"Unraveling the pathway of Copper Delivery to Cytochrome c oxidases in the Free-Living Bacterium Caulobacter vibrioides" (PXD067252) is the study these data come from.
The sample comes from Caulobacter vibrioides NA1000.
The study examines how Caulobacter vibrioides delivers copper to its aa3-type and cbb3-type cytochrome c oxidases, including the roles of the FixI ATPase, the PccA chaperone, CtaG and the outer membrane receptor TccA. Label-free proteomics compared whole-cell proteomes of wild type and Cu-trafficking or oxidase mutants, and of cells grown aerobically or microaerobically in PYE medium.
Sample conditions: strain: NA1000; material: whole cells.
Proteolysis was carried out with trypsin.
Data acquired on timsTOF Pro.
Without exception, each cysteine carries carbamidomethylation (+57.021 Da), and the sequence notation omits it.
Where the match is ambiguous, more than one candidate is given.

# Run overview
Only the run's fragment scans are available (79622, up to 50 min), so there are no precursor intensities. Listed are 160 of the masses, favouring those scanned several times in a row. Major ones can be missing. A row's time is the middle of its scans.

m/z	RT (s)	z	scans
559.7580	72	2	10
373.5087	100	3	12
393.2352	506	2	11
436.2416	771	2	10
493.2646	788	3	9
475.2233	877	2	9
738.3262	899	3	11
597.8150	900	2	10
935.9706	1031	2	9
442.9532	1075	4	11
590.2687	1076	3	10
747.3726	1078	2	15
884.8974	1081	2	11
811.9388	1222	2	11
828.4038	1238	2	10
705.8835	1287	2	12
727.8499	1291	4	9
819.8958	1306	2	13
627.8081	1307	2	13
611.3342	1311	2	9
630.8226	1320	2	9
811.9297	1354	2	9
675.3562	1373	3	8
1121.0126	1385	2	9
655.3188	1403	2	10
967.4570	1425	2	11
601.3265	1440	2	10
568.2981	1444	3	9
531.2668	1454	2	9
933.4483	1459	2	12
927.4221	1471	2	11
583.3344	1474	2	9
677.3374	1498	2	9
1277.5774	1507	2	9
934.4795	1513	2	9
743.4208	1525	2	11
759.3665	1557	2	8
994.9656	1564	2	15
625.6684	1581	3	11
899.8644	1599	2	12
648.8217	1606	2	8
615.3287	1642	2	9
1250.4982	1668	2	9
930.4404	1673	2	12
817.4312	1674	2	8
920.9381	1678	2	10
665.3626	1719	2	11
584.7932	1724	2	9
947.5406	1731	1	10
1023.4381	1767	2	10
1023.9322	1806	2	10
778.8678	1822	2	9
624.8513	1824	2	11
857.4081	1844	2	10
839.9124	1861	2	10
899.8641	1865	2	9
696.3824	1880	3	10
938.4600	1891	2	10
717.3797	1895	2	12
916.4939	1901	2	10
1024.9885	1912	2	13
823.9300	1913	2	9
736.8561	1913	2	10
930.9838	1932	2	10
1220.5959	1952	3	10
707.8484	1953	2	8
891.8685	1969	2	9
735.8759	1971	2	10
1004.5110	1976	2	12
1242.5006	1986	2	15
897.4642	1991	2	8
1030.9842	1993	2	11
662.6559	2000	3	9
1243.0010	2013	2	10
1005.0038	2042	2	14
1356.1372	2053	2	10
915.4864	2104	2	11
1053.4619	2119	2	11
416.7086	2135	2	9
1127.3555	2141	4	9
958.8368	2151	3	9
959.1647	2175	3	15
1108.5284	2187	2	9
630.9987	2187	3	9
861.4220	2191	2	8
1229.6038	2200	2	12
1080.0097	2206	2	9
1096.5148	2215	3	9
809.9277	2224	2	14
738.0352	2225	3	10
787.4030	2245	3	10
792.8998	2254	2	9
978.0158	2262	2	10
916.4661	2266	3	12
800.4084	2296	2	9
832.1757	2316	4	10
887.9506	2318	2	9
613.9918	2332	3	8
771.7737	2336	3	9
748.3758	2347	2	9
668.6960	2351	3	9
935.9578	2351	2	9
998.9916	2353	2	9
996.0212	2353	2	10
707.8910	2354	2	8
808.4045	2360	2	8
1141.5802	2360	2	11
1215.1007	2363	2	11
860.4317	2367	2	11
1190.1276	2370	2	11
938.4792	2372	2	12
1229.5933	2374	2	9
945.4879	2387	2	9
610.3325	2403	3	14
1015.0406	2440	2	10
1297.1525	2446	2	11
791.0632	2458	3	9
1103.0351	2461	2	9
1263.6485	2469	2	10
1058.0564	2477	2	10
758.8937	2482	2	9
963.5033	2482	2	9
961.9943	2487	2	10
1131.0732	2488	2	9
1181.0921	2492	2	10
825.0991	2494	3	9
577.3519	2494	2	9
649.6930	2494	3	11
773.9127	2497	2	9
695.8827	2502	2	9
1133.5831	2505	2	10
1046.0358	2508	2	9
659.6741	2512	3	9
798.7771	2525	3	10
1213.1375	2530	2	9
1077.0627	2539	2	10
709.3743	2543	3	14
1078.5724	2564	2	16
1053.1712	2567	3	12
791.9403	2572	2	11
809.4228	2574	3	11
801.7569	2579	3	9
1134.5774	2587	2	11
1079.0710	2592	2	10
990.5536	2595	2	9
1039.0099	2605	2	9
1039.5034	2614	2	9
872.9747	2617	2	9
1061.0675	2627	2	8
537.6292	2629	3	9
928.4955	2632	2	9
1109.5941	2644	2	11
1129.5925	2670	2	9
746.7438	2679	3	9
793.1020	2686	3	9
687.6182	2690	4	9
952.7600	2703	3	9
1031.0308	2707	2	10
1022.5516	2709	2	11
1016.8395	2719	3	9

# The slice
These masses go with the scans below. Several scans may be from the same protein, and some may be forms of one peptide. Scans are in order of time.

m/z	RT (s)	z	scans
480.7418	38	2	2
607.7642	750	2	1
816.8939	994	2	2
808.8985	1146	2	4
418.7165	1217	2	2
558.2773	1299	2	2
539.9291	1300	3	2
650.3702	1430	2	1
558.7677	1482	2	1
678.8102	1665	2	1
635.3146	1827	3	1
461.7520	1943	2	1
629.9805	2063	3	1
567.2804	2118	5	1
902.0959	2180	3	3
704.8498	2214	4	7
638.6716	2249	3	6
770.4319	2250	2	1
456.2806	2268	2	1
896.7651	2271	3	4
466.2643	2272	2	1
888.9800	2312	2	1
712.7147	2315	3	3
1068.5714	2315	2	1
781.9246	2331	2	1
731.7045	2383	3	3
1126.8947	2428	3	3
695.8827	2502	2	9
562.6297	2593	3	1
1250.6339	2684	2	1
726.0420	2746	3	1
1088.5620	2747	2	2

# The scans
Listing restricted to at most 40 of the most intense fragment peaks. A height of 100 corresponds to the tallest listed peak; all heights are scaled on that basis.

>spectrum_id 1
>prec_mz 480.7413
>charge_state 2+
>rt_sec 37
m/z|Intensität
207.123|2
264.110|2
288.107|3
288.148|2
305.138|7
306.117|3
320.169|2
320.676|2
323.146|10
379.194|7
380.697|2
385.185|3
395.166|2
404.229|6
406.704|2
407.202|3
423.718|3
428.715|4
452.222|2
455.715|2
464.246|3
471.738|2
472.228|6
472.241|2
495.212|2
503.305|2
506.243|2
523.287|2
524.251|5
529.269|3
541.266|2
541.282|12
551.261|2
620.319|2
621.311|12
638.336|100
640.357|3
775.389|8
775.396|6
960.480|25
Best match: NAHPHTAGR
Conf.: almost certain
Source protein: Glutamine--fructose-6-phosphate aminotransferase [isomerizing] (glmS, Q9ABV2)
Marked peaks: b3-18 = 305.138 | b3-17 = 306.117 | b3 = 323.146 | y7-18^2 = 379.194 | y4 = 404.229 | PHTA internal = 407.202 | y8^2 = 423.718 | p-18^2 = 471.738 | p-17^2 = 472.228 | p-18^2 13C = 472.241 | y5-17 = 524.251 | y5 = 541.282 | y6-18 = 620.319 | y6-17 = 621.311 | y6 = 638.336 | y7 = 775.396 | p = 960.480

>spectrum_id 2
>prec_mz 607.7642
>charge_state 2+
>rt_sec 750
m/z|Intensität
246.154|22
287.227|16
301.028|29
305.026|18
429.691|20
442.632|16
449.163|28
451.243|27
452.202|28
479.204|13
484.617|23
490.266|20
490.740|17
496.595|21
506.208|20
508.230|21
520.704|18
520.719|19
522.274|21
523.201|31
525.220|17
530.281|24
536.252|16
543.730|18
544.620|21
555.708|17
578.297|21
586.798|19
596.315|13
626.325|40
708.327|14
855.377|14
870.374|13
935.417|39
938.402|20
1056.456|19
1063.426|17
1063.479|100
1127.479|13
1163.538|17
Best match: SASNM[Oxidation]SEVM[Oxidation]AR
Conf.: highly likely
Source protein: Glutamine--fructose-6-phosphate aminotransferase [isomerizing] (glmS, Q9ABV2)
Marked peaks: y2 = 246.154 | y6 = 708.327 | y7 = 855.377 | y9 = 1056.456 | y10-64 = 1063.479 | y10 = 1127.479

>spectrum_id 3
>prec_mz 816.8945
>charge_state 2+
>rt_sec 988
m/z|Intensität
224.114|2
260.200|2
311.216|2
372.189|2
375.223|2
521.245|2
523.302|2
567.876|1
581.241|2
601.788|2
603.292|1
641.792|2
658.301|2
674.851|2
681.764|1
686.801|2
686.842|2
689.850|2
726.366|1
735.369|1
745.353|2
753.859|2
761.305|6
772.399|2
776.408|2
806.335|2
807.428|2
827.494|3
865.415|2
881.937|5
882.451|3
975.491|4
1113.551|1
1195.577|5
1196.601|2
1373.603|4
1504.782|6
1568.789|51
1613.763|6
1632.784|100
Best match: M[Oxidation]LLM[Oxidation]HSNNREDIK
Conf.: highly likely
Source protein: Elongation factor G (fusA, B8H414)
Marked peaks: y2 = 260.200 | y3 = 375.223 | b4 = 521.245 | b5 = 658.301 | y11^2 = 686.842 | b6 = 745.353 | y8 = 975.491 | b11 = 1373.603 | p = 1632.784

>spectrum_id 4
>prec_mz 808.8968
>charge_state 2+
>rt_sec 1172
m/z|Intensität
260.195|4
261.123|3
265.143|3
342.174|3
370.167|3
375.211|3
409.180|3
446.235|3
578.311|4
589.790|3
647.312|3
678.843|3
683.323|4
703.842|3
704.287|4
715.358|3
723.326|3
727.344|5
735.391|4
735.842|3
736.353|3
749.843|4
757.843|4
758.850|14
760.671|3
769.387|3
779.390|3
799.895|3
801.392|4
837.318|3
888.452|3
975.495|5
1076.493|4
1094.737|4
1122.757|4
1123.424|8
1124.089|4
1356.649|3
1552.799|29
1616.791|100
Against scan 3, the neutral mass is about 16.00 Da lighter. Shared peaks include that scan's y2 and y8. Shifted by that mass, divided by the ion's charge: that scan's y11^2 to 678.843.
Best match: M[Oxidation]LLMHSNNREDIK
Conf.: highly likely
Source protein: Elongation factor G (fusA, B8H414)
Marked peaks: y2 = 260.195 | b2 = 261.123 | b5-64 = 578.311 | y11^2 = 678.843 | b12-17^2 = 727.344 | y12^2 = 735.391 | b12^2 = 735.842 | p-18^2 = 799.895 | y7 = 888.452 | y8 = 975.495 | y11 = 1356.649 | p = 1616.791

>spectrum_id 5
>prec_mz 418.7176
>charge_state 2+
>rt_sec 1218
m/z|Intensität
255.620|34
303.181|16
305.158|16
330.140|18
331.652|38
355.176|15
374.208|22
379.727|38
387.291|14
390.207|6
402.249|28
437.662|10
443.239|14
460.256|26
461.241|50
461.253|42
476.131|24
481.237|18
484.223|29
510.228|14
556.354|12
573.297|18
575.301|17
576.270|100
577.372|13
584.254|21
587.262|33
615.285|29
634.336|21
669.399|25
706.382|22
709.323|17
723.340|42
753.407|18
Best match: IFDASGAR
Conf.: almost certain
Source protein: Glutamine--fructose-6-phosphate aminotransferase [isomerizing] (glmS, Q9ABV2)
Marked peaks: y3 = 303.181 | y4 = 390.207 | y5-18 = 443.239 | y5 = 461.241 | y6 = 576.270 | y7 = 723.340

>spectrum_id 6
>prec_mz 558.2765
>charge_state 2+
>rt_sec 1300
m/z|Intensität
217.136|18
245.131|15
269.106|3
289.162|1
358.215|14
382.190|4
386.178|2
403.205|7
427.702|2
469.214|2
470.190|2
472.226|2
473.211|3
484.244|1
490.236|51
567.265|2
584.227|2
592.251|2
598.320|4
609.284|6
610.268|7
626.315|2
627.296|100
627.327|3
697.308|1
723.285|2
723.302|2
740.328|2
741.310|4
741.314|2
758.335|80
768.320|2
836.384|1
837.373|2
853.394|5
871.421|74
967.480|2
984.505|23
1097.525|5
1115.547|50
Best match: MLLMHSNNR
Conf.: almost certain
Source protein: Elongation factor G (fusA, B8H414)
Marked peaks: a2 = 217.136 | b2 = 245.131 | MH internal = 269.106 | y2 = 289.162 | b3 = 358.215 | LMH internal = 382.190 | y3-17 = 386.178 | y3 = 403.205 | y7-17^2 = 427.702 | y4-18 = 472.226 | y4-17 = 473.211 | y8-17^2 = 484.244 | y4 = 490.236 | a5 = 598.320 | y5-18 = 609.284 | y5-17 = 610.268 | b5 = 626.315 | y5 = 627.296 | y6-18 = 740.328 | y6-17 = 741.310 | y6 = 758.335 | y7 = 871.421 | y8-17 = 967.480 | y8 = 984.505 | p = 1115.547

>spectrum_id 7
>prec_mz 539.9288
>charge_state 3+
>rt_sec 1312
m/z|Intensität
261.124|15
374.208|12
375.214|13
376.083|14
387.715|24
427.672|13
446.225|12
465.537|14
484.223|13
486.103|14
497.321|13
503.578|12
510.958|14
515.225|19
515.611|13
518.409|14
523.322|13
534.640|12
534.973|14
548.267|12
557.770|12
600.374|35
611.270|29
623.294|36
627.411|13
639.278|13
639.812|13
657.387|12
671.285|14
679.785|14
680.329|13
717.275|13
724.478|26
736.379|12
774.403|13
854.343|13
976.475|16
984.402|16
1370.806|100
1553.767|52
Best match: M[Oxidation]LLMHSN[Deamidated]NREDIK
Conf.: highly likely
Source protein: Elongation factor G (fusA, B8H414)
Marked peaks: b2 = 261.124 | b3 = 374.208 | y6^2 = 387.715 | y9-18^2 = 548.267 | b9^2 = 557.770 | b11-17^2 = 671.285 | b11^2 = 679.785 | y6 = 774.403 | y8 = 976.475

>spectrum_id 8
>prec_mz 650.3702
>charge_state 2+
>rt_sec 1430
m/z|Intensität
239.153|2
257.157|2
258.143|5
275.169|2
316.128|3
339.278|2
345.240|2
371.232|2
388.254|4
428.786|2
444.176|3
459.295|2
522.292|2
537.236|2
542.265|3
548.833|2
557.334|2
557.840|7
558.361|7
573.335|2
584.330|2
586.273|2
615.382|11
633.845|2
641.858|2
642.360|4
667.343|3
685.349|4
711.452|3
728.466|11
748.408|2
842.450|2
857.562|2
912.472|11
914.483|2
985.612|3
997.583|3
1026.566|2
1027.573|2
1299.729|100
Best match: ADQEKLGVALQK
Conf.: almost certain
Source protein: Elongation factor G (fusA, B8H414)
Marked peaks: y2-17 = 258.143 | y2 = 275.169 | y3-17 = 371.232 | y3 = 388.254 | y8^2 = 428.786 | b4 = 444.176 | y4 = 459.295 | y10^2 = 557.334 | y5 = 558.361 | y6 = 615.382 | p-17^2 = 641.858 | b6-18 = 667.343 | b6 = 685.349 | y7-17 = 711.452 | y7 = 728.466 | b9 = 912.472 | y9 = 985.612 | p = 1299.729

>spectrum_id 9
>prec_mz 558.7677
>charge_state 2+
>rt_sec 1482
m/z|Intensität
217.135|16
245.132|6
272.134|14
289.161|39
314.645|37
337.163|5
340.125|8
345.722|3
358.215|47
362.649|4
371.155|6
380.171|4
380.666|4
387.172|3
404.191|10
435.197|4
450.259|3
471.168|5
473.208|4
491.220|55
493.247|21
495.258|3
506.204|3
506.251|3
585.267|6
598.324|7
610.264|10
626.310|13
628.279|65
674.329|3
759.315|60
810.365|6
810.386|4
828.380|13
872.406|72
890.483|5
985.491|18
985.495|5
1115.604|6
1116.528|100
Against scan 6, this peptide measures about 0.98 Da heavier. Recurring here: that scan's b2, b3, b5 and y2. Shifted by that mass: scan 6's y3 to 404.191, y4 to 491.220, y5 to 628.279, y6 to 759.315, y7 to 872.406.
Best match: MLLMHSN[Deamidated]NR
Conf.: almost certain
Source protein: Elongation factor G (fusA, B8H414)
Marked peaks: a2 = 217.135 | b2 = 245.132 | y2-17 = 272.134 | y2 = 289.161 | y5^2 = 314.645 | HSN[Deamidated] internal = 340.125 | b3 = 358.215 | y6-18^2 = 371.155 | y3 = 404.191 | MHSN[Deamidated] internal = 471.168 | y4-18 = 473.208 | y4 = 491.220 | y8^2 = 493.247 | a5 = 598.324 | y5-18 = 610.264 | b5 = 626.310 | y5 = 628.279 | y6 = 759.315 | b7-18 = 810.365 | b7 = 828.380 | y7 = 872.406 | y8 = 985.491 | p = 1116.528

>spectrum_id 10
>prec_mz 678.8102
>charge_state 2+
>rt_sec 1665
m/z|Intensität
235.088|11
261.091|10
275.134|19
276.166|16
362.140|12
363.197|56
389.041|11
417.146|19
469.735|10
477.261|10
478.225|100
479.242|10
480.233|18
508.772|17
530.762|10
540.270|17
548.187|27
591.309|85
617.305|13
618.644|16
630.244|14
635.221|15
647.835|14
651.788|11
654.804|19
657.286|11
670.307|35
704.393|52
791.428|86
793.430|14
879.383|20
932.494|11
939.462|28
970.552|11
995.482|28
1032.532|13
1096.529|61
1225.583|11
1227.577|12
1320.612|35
Best match: METGM[Oxidation]SLLN[Deamidated]STR
Conf.: almost certain
Source protein: Elongation factor G (fusA, B8H414)
Marked peaks: b2 = 261.091 | y2 = 276.166 | b3 = 362.140 | y3 = 363.197 | y8^2 = 469.735 | y4 = 478.225 | b5-18 = 548.187 | y5 = 591.309 | b6-18 = 635.221 | p-17^2 = 670.307 | y6 = 704.393 | y7 = 791.428 | b8 = 879.383 | y9 = 995.482 | y10-64 = 1032.532 | y10 = 1096.529 | y11 = 1225.583

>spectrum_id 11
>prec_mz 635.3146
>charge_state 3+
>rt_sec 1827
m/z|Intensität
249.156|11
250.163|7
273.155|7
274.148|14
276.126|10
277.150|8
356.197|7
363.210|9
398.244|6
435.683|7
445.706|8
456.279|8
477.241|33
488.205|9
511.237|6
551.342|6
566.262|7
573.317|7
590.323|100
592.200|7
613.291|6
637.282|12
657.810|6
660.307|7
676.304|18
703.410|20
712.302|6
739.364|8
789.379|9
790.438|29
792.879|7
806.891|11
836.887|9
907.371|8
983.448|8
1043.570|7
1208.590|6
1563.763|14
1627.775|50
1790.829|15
Best match: IYSGKM[Oxidation]ETGMSLLNSTR
Conf.: almost certain
Source protein: Elongation factor G (fusA, B8H414)
Marked peaks: a2 = 249.156 | SGK internal = 273.155 | b2 = 277.150 | y4 = 477.241 | y5 = 590.323 | b12^2 = 657.810 | y6 = 703.410 | y7 = 790.438 | b9 = 983.448 | y11 = 1208.590 | y15 = 1627.775 | y16 = 1790.829

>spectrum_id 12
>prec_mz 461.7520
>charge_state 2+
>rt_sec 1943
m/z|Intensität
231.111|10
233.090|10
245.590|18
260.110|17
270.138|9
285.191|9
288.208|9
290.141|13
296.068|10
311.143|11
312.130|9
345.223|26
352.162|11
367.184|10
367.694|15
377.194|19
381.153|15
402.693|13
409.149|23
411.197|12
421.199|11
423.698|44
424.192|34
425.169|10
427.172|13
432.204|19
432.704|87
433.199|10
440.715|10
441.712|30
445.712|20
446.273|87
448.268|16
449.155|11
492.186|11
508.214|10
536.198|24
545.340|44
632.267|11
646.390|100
Best match: EFTVSALR
Conf.: almost certain
Source protein: CDP-diacylglycerol--glycerol-3-phosphate 3-phosphatidyltransferase (CCNA_03002, A0A0H3CAH8)
Marked peaks: y2 = 288.208 | y4 = 446.273 | y5 = 545.340 | y6 = 646.390

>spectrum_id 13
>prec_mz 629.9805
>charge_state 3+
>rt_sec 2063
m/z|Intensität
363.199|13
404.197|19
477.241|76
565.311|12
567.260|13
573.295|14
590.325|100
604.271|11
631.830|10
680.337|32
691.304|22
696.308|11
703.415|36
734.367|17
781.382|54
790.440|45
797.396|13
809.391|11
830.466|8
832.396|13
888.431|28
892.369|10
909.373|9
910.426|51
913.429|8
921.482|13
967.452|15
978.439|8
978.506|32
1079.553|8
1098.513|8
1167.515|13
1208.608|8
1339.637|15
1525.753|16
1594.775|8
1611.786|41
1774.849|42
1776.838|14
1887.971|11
Relative to scan 11, this peptide measures about 16.00 Da lighter. Shared peaks include that scan's y4, y5, y6, y7 and y11. Shifted by that mass: scan 11's b9 to 967.452, y15 to 1611.786, y16 to 1774.849.
Best match: IYSGKMETGMSLLNSTR
Conf.: almost certain
Source protein: Elongation factor G (fusA, B8H414)
Marked peaks: y3 = 363.199 | SGKM internal = 404.197 | y4 = 477.241 | y5-17 = 573.295 | y5 = 590.325 | b6 = 680.337 | y6 = 703.415 | y13^2 = 734.367 | y7 = 790.440 | y15-18^2 = 797.396 | b7 = 809.391 | b8 = 910.426 | y8 = 921.482 | b9 = 967.452 | y9 = 978.506 | y10 = 1079.553 | b10 = 1098.513 | b11-18 = 1167.515 | y11 = 1208.608 | y12 = 1339.637 | b14 = 1525.753 | b15-18 = 1594.775 | y15 = 1611.786 | y16 = 1774.849

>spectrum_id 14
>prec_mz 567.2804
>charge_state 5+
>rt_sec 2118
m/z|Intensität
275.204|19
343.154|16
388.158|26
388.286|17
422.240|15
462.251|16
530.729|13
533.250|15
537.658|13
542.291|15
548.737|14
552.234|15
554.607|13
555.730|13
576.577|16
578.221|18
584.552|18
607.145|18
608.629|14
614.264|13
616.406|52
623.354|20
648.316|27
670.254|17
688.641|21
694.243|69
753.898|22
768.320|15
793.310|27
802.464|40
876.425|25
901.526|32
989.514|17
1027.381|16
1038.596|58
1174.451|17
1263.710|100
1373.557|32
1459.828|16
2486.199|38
Best match: AQFSM[Oxidation]VYDHYDPVPQHVADEVIKK
Conf.: highly likely
Source protein: Elongation factor G (fusA, B8H414)
Marked peaks: y2 = 275.204 | y3 = 388.286 | PVPQ internal = 422.240 | y5 = 616.406 | y11-18^2 = 623.354 | y7 = 802.464 | y8 = 901.526 | y9 = 1038.596 | y11 = 1263.710 | b11 = 1373.557 | y13 = 1459.828 | y21 = 2486.199

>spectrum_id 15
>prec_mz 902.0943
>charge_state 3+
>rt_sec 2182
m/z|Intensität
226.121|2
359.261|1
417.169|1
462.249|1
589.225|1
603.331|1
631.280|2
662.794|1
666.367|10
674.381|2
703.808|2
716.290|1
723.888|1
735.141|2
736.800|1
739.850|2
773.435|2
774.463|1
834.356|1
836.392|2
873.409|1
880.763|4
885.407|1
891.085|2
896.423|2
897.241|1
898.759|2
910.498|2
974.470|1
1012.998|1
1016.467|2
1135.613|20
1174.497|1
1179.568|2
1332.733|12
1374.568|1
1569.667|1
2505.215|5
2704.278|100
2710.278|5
Relative to scan 14, this peptide measures about 128.10 Da lighter. Shifted by that mass: scan 14's y8 to 773.435 (y7 here), y9 to 910.498 (y8 here), y11 to 1135.613 (y10 here).
Best match: AQFSM[Oxidation]VYDHYDPVPQHVADEVIK
Conf.: almost certain
Source protein: Elongation factor G (fusA, B8H414)
Marked peaks: y3 = 359.261 | b4-17 = 417.169 | VPQH internal = 462.249 | y5 = 603.331 | y12^2 = 666.367 | y6 = 674.381 | y13^2 = 723.888 | y7 = 773.435 | p-64^3 = 880.763 | p-17^3 = 896.423 | y8 = 910.498 | y17^2 = 1012.998 | y10 = 1135.613 | y20^2 = 1179.568 | b13 = 1569.667 | y21 = 2505.215 | p = 2704.278

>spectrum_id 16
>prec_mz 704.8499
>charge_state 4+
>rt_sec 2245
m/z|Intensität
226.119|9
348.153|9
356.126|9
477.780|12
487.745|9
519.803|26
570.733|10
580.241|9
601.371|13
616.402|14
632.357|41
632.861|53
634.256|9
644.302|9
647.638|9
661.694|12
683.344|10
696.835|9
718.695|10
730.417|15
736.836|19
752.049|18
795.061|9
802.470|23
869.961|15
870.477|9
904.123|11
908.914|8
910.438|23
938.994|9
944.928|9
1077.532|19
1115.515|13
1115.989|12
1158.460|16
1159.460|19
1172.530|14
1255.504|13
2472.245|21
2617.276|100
Best match: AQFSMVYDHYDPVPQHVADEVIKK
Conf.: highly likely
Source protein: Elongation factor G (fusA, B8H414)
Marked peaks: y9^2 = 519.803 | y5 = 616.402 | y11^2 = 632.357 | y11^2 13C = 632.861 | y13^2 = 730.417 | y20^3 = 795.061 | y7 = 802.470 | y22 = 2617.276

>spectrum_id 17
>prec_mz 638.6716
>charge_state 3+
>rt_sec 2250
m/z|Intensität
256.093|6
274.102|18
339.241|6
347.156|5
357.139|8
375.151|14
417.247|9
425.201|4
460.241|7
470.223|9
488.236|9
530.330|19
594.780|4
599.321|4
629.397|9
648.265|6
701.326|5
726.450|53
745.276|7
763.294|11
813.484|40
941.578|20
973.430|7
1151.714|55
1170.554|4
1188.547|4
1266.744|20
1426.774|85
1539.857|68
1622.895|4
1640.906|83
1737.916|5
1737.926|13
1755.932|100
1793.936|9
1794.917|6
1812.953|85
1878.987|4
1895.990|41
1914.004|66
Best match: TGDTLCDPLKSPVILER
Conf.: almost certain
Source protein: Elongation factor G (fusA, B8H414)
Marked peaks: b3-18 = 256.093 | b3 = 274.102 | PLK internal = 339.241 | a4 = 347.156 | b4-18 = 357.139 | b4 = 375.151 | y3 = 417.247 | a5 = 460.241 | b5-18 = 470.223 | b5 = 488.236 | y4 = 530.330 | b11^2 = 594.780 | y5 = 629.397 | b6 = 648.265 | y6 = 726.450 | b7-18 = 745.276 | b7 = 763.294 | y7 = 813.484 | y8 = 941.578 | b9 = 973.430 | y10 = 1151.714 | b11-18 = 1170.554 | b11 = 1188.547 | y11 = 1266.744 | y12 = 1426.774 | y13 = 1539.857 | y14-18 = 1622.895 | y14 = 1640.906 | y15-18 = 1737.916 | y15 = 1755.932 | y16 = 1812.953 | p = 1914.004

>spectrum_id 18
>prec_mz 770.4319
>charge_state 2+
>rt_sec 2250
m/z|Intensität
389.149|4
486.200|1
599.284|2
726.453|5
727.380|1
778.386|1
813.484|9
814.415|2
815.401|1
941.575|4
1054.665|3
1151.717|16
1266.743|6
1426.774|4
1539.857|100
Compared with scan 17, this peptide measures about 374.14 Da lighter. Recurring here: scan 17's y6, y7, y8, y10, y11 and y12. Moved by the same mass: that scan's b7 to 389.149 (b3 here), b9 to 599.284 (b5 here), b11 to 814.415 (b7 here).
Best match: LCDPLKSPVILER
Conf.: almost certain
Source protein: Elongation factor G (fusA, B8H414)
Marked peaks: b3 = 389.149 | b4 = 486.200 | b5 = 599.284 | y6 = 726.453 | b6 = 727.380 | y7 = 813.484 | b7 = 814.415 | y8 = 941.575 | y9 = 1054.665 | y10 = 1151.717 | y11 = 1266.743 | y12 = 1426.774 | p = 1539.857

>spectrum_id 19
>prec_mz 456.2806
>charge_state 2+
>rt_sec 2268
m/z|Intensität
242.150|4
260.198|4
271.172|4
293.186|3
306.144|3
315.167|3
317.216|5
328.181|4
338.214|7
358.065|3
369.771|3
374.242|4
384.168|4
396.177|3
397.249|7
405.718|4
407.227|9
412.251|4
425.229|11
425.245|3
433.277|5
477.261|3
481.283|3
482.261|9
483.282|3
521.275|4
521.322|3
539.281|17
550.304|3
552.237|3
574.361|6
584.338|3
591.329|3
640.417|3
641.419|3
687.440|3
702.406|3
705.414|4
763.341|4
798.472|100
Best match: no confident match

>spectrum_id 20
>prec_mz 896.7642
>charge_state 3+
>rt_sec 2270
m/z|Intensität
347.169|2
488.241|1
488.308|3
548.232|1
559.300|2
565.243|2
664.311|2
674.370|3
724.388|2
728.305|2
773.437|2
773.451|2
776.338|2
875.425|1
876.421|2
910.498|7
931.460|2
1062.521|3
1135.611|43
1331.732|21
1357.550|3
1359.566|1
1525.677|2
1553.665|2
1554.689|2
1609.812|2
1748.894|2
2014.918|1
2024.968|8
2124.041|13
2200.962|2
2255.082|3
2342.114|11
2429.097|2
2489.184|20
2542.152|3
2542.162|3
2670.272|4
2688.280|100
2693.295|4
Against scan 15, the neutral mass is about 15.99 Da lighter. The peaks in common include scan 15's y6, y7, y8 and y10. Shifted by that mass: scan 15's b13 to 1553.665, y21 to 2489.184.
Best match: AQFSMVYDHYDPVPQHVADEVIK
Conf.: almost certain
Source protein: Elongation factor G (fusA, B8H414)
Marked peaks: b3 = 347.169 | y4 = 488.308 | y10-18^2 = 559.300 | b5 = 565.243 | b6 = 664.311 | y6 = 674.370 | y7 = 773.437 | y8 = 910.498 | y16^2 = 931.460 | y18^2 = 1062.521 | y10 = 1135.611 | y12 = 1331.732 | b11 = 1357.550 | a13 = 1525.677 | b13 = 1553.665 | y14 = 1609.812 | b17 = 2014.918 | y17 = 2024.968 | y18 = 2124.041 | b19 = 2200.962 | y19 = 2255.082 | y20 = 2342.114 | b21 = 2429.097 | y21 = 2489.184 | b22 = 2542.162 | p = 2688.280

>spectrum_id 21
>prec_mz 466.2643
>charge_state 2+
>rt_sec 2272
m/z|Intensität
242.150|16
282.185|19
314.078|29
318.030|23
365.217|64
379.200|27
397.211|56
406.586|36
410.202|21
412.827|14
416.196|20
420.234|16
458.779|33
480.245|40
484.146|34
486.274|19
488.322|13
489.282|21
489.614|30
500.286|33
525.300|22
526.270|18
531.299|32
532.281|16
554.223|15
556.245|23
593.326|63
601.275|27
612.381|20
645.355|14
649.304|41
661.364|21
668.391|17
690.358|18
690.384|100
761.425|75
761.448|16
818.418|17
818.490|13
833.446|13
Best match: GLAPLDAFK
Conf.: almost certain
Source protein: Glutamine--fructose-6-phosphate aminotransferase [isomerizing] (glmS, Q9ABV2)
Marked peaks: b3 = 242.150 | y3 = 365.217 | APLD internal = 397.211 | y4 = 480.245 | y5 = 593.326 | y6 = 690.384 | y7 = 761.425

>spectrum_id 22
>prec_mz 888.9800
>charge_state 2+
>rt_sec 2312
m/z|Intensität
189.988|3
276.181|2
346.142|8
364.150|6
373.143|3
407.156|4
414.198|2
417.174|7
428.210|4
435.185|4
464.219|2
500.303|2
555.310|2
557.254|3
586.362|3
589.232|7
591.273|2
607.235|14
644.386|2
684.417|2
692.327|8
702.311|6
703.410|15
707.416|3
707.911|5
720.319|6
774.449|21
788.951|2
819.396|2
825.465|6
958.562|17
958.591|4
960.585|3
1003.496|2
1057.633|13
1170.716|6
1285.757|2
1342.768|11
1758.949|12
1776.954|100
Best match: EAYAGDIVALAGLKETR
Conf.: almost certain
Source protein: Elongation factor G (fusA, B8H414)
Marked peaks: b3-18 = 346.142 | b3 = 364.150 | YAGD internal = 407.156 | b4-18 = 417.174 | b4 = 435.185 | b6-18 = 589.232 | b6 = 607.235 | a7 = 692.327 | b7-18 = 702.311 | y6 = 703.410 | y14^2 = 707.416 | b7 = 720.319 | y7 = 774.449 | y15^2 = 788.951 | b8 = 819.396 | y9 = 958.562 | b10 = 1003.496 | y10 = 1057.633 | y11 = 1170.716 | y12 = 1285.757 | y13 = 1342.768 | p = 1776.954

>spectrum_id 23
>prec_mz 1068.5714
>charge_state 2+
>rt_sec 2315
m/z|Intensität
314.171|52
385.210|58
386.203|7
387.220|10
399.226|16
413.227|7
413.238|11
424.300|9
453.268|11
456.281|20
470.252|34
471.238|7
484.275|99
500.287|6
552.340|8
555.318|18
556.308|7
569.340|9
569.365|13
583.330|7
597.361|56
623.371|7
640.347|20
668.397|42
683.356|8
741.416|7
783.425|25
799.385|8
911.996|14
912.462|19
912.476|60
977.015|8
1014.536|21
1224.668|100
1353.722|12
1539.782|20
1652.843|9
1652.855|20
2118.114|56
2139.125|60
Best match: ALEAVLADEPLTATTGIGHTR
Conf.: almost certain
Source protein: Glutamine--fructose-6-phosphate aminotransferase [isomerizing] (glmS, Q9ABV2)
Marked peaks: b3 = 314.171 | b4 = 385.210 | LTAT internal = 387.220 | VLAD internal = 399.226 | y3 = 413.227 | LEAV internal = 413.238 | a5 = 456.281 | y4 = 470.252 | b5 = 484.275 | a6 = 569.365 | y5 = 583.330 | b6 = 597.361 | y6 = 640.347 | b7 = 668.397 | b8 = 783.425 | y18^2 = 911.996 | b9 = 912.462 | y10 = 1014.536 | y12 = 1224.668 | y13 = 1353.722 | y15 = 1539.782 | y16 = 1652.855

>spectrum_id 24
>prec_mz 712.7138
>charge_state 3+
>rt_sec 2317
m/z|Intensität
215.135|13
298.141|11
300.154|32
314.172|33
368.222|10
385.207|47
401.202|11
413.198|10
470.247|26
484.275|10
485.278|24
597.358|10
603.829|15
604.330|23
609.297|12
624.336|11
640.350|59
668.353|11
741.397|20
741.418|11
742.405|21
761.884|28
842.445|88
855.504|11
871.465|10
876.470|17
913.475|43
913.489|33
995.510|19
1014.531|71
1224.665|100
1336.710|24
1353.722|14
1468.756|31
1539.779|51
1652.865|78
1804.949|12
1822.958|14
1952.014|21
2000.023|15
The same neutral mass as scan 23, at another charge and at about the same time. Recurring here: scan 23's b6, y4, y6, y10, y12, y13, y15 and y16.
Best match: ALEAVLADEPLTATTGIGHTR
Conf.: almost certain
Source protein: Glutamine--fructose-6-phosphate aminotransferase [isomerizing] (glmS, Q9ABV2)
Marked peaks: EAV internal = 300.154 | b3 = 314.172 | b4 = 385.207 | y4 = 470.247 | b5 = 484.275 | b6 = 597.358 | y12-18^2 = 603.829 | y12-17^2 = 604.330 | y6 = 640.350 | y13-18^2 = 668.353 | y7 = 741.397 | y15-17^2 = 761.884 | y8 = 842.445 | y17^2 = 876.470 | y9 = 913.489 | y10 = 1014.531 | y12 = 1224.665 | y13-17 = 1336.710 | y13 = 1353.722 | y14 = 1468.756 | y15 = 1539.779 | y16 = 1652.865 | y18-18 = 1804.949 | y18 = 1822.958 | y19 = 1952.014

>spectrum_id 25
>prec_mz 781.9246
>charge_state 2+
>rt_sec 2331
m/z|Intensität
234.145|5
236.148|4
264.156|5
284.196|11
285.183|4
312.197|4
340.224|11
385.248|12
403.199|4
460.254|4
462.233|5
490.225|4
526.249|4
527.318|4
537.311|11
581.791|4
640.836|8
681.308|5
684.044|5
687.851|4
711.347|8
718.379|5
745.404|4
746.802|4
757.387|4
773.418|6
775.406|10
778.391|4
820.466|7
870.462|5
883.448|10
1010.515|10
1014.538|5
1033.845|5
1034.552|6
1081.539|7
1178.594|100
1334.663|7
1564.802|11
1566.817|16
Best match: AVLTPAQSSWAYLR
Conf.: highly likely
Source protein: Conserved transmembrane protein (CCNA_02680, A0A0H3C9N7)
Marked peaks: b3 = 284.196 | b4 = 385.248 | y12-18^2 = 687.851 | p-17^2 = 773.418 | y6-17 = 778.391 | y8 = 1010.515 | y9 = 1081.539 | y10 = 1178.594

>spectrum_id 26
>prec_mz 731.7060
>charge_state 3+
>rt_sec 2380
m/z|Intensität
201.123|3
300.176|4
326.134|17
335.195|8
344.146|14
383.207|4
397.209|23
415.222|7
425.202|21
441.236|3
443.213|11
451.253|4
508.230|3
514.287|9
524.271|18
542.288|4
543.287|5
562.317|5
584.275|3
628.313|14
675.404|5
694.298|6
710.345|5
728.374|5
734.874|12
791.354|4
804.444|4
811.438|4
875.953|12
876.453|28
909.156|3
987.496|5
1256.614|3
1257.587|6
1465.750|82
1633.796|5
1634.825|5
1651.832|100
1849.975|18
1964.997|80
Best match: EVDVVWPIHCGPEIGVASTK
Conf.: almost certain
Source protein: Glutamine--fructose-6-phosphate aminotransferase [isomerizing] (glmS, Q9ABV2)
Marked peaks: a2 = 201.123 | b3-18 = 326.134 | y3 = 335.195 | b3 = 344.146 | VWP internal = 383.207 | GPEI internal = 397.209 | a4 = 415.222 | b4-18 = 425.202 | b4 = 443.213 | y9^2 = 451.253 | a5 = 514.287 | b5-18 = 524.271 | b5 = 542.288 | y6 = 562.317 | y12^2 = 628.313 | y7 = 675.404 | b6-18 = 710.345 | b6 = 728.374 | y8 = 804.444 | y16^2 = 875.953 | y14 = 1465.750 | y15-18 = 1633.796 | y15-17 = 1634.825 | y15 = 1651.832 | y17 = 1849.975 | y18 = 1964.997

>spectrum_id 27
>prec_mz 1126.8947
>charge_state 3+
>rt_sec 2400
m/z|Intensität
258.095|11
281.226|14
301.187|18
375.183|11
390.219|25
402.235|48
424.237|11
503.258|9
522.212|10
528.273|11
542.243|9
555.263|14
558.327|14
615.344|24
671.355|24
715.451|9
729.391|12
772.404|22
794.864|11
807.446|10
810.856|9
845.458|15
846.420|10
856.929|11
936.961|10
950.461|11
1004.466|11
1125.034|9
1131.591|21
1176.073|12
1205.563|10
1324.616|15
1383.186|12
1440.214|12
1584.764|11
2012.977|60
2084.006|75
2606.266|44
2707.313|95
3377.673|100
Best match: none found

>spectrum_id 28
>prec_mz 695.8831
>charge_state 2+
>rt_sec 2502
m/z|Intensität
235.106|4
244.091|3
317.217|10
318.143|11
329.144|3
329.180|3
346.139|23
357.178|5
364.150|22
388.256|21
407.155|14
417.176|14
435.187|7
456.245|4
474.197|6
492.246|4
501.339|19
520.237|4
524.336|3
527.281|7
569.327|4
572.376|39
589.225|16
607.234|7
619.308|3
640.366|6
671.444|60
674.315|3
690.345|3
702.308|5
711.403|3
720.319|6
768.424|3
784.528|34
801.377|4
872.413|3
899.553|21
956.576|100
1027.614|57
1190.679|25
Against scan 22, the neutral mass is about 386.19 Da lighter. Shared peaks include scan 22's b3, b4, b6 and b7. Moved by the same mass: that scan's y6 to 317.217 (y3 here), y7 to 388.256 (y4 here), y9 to 572.376 (y6 here), y10 to 671.444 (y7 here), y11 to 784.528 (y8 here).
Best match: EAYAGDIVALAGLK
Conf.: almost certain
Source protein: Elongation factor G (fusA, B8H414)
Marked peaks: AY internal = 235.106 | AGD internal = 244.091 | y3 = 317.217 | b3-18 = 346.139 | AGDI internal = 357.178 | b3 = 364.150 | y4 = 388.256 | YAGD internal = 407.155 | b4-18 = 417.176 | b4 = 435.187 | b5-18 = 474.197 | y5 = 501.339 | y6 = 572.376 | b6-18 = 589.225 | b6 = 607.234 | y7 = 671.444 | b7-18 = 702.308 | b7 = 720.319 | y8 = 784.528 | b8-18 = 801.377 | b9-18 = 872.413 | y9 = 899.553 | y10 = 956.576 | y11 = 1027.614 | y12 = 1190.679

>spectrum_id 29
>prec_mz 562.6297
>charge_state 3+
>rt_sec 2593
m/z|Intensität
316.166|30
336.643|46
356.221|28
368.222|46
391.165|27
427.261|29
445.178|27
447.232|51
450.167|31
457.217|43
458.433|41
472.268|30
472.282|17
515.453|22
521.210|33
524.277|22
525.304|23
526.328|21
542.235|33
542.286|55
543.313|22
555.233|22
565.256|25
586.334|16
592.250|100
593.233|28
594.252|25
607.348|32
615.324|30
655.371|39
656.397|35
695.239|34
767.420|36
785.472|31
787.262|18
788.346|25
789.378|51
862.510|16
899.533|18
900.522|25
Best match: M[Oxidation]EFPAPVIEIAVEPK
Conf.: highly likely
Source protein: Elongation factor G (fusA, B8H414)
Marked peaks: FPA internal = 316.166 | IEI internal = 356.221 | IEIA internal = 427.261 | y4 = 472.282 | b4 = 521.210 | y5-18 = 525.304 | y5 = 543.313 | b5 = 592.250 | PAPVIE internal = 607.348 | y6 = 656.397 | y7-18 = 767.420

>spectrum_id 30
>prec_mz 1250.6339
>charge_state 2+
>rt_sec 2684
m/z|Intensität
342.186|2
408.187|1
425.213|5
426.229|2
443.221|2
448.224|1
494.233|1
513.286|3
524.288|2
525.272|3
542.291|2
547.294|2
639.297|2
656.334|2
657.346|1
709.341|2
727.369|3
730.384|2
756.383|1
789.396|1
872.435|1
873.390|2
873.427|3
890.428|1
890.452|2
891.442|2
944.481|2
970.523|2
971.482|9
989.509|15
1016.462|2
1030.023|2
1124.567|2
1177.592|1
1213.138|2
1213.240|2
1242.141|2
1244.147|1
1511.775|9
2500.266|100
Best match: GNATVVNAYVPLANM[Oxidation]FGYVNTLR
Conf.: highly likely
Source protein: Elongation factor G (fusA, B8H414)
Marked peaks: b5-18 = 425.213 | b5 = 443.221 | b6-18 = 524.288 | b6-17 = 525.272 | b6 = 542.291 | b7-17 = 639.297 | b7 = 656.334 | b8 = 727.369 | y13^2 = 756.383 | b9 = 890.428 | b10-18 = 971.482 | b10 = 989.509 | y13 = 1511.775 | p = 2500.266

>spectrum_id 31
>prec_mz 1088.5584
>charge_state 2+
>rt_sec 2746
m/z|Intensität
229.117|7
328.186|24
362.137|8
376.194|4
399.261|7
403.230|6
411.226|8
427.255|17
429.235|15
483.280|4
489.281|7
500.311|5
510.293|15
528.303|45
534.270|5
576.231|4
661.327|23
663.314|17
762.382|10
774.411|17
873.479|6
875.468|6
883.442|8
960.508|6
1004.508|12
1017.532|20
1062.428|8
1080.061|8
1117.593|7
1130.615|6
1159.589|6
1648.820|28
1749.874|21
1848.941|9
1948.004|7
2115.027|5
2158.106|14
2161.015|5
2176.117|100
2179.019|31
Best match: VEVVTPEEYLGSVIGDLNSR
Conf.: almost certain
Source protein: Elongation factor G (fusA, B8H414)
Marked peaks: b2 = 229.117 | b3 = 328.186 | y3 = 376.194 | a4 = 399.261 | b4 = 427.255 | EVVT internal = 429.235 | y4 = 489.281 | a5 = 500.311 | b5-18 = 510.293 | b5 = 528.303 | y6 = 661.327 | y7 = 774.411 | y8 = 873.479 | b8 = 883.442 | y9 = 960.508 | y10 = 1017.532 | y11 = 1130.615 | b10 = 1159.589 | y15 = 1648.820 | y16 = 1749.874 | y17 = 1848.941 | y18 = 1948.004 | p = 2176.117

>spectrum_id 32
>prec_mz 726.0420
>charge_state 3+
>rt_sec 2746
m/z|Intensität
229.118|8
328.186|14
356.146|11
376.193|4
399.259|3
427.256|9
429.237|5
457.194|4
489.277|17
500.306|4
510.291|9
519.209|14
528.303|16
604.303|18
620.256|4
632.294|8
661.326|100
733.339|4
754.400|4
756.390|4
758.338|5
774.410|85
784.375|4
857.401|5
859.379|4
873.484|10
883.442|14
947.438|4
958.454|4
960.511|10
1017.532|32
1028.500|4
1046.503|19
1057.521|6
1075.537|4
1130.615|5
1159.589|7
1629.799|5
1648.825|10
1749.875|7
Same neutral mass as scan 31, at another charge and at about the same time. Recurring here: scan 31's y6, y7, y8, y9, y10, y11, y15 and y16.
Best match: VEVVTPEEYLGSVIGDLNSR
Conf.: almost certain
Source protein: Elongation factor G (fusA, B8H414)
Marked peaks: b2 = 229.118 | b3 = 328.186 | PEE internal = 356.146 | y3 = 376.193 | a4 = 399.259 | b4 = 427.256 | EVVT internal = 429.237 | TPEE internal = 457.194 | y4 = 489.277 | a5 = 500.306 | b5-18 = 510.291 | PEEY internal = 519.209 | b5 = 528.303 | y5 = 604.303 | PEEYL internal = 632.294 | y6 = 661.326 | b7 = 754.400 | y7 = 774.410 | y8 = 873.484 | b8 = 883.442 | y9 = 960.511 | y10 = 1017.532 | b9-18 = 1028.500 | b9 = 1046.503 | y11 = 1130.615 | b10 = 1159.589 | y15 = 1648.825 | y16 = 1749.875

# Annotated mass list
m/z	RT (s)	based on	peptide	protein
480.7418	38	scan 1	NAHPHTAGR	glmS
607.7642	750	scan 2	SASNM[Oxidation]SEVM[Oxidation]AR	glmS
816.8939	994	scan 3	M[Oxidation]LLM[Oxidation]HSNNREDIK	fusA
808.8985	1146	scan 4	M[Oxidation]LLMHSNNREDIK	fusA
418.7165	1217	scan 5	IFDASGAR	glmS
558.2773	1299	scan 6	MLLMHSNNR	fusA
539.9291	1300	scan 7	M[Oxidation]LLMHSN[Deamidated]NREDIK	fusA
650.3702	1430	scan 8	ADQEKLGVALQK	fusA
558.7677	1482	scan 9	MLLMHSN[Deamidated]NR	fusA
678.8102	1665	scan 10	METGM[Oxidation]SLLN[Deamidated]STR	fusA
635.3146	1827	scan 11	IYSGKM[Oxidation]ETGMSLLNSTR	fusA
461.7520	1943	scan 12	EFTVSALR	CDP-diacylglycerol--glycerol-3-phosphate 3-phosphatidyltransferase (A0A0H3CAH8)
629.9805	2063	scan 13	IYSGKMETGMSLLNSTR	fusA
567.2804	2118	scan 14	AQFSM[Oxidation]VYDHYDPVPQHVADEVIKK	fusA
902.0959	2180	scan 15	AQFSM[Oxidation]VYDHYDPVPQHVADEVIK	fusA
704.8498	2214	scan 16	AQFSMVYDHYDPVPQHVADEVIKK	fusA
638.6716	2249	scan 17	TGDTLCDPLKSPVILER	fusA
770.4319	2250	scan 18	LCDPLKSPVILER	fusA
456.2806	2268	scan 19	unassigned	-
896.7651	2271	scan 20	AQFSMVYDHYDPVPQHVADEVIK	fusA
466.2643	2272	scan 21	GLAPLDAFK	glmS
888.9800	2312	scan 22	EAYAGDIVALAGLKETR	fusA
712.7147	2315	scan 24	ALEAVLADEPLTATTGIGHTR	glmS
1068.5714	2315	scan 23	ALEAVLADEPLTATTGIGHTR	glmS
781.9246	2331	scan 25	AVLTPAQSSWAYLR	Conserved transmembrane protein (A0A0H3C9N7)
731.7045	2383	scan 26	EVDVVWPIHCGPEIGVASTK	glmS
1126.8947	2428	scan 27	unassigned	-
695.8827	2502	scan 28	EAYAGDIVALAGLK	fusA
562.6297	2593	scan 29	M[Oxidation]EFPAPVIEIAVEPK	fusA
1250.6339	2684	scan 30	GNATVVNAYVPLANM[Oxidation]FGYVNTLR	fusA
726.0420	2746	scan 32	VEVVTPEEYLGSVIGDLNSR	fusA
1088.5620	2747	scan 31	VEVVTPEEYLGSVIGDLNSR	fusA

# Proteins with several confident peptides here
- Scans 1, 2, 5, 21, 23, 24 and 26: 6 peptides of Glutamine--fructose-6-phosphate aminotransferase [isomerizing] (glmS, Q9ABV2). These scans cover residues 53-73, 84-92, 138-146, 221-228, 380-399 and 526-536 of its 606 residues.
- Scans 3, 4, 6, 7, 8, 9, 10, 11, 13, 14, 15, 16, 17, 18, 20, 22, 28, 29, 30, 31 and 32: 14 peptides of Elongation factor G (fusA, B8H414). These scans cover residues 330-346, 355-416, 419-430, 608-627, 638-660 and 667-690 of its 692 residues.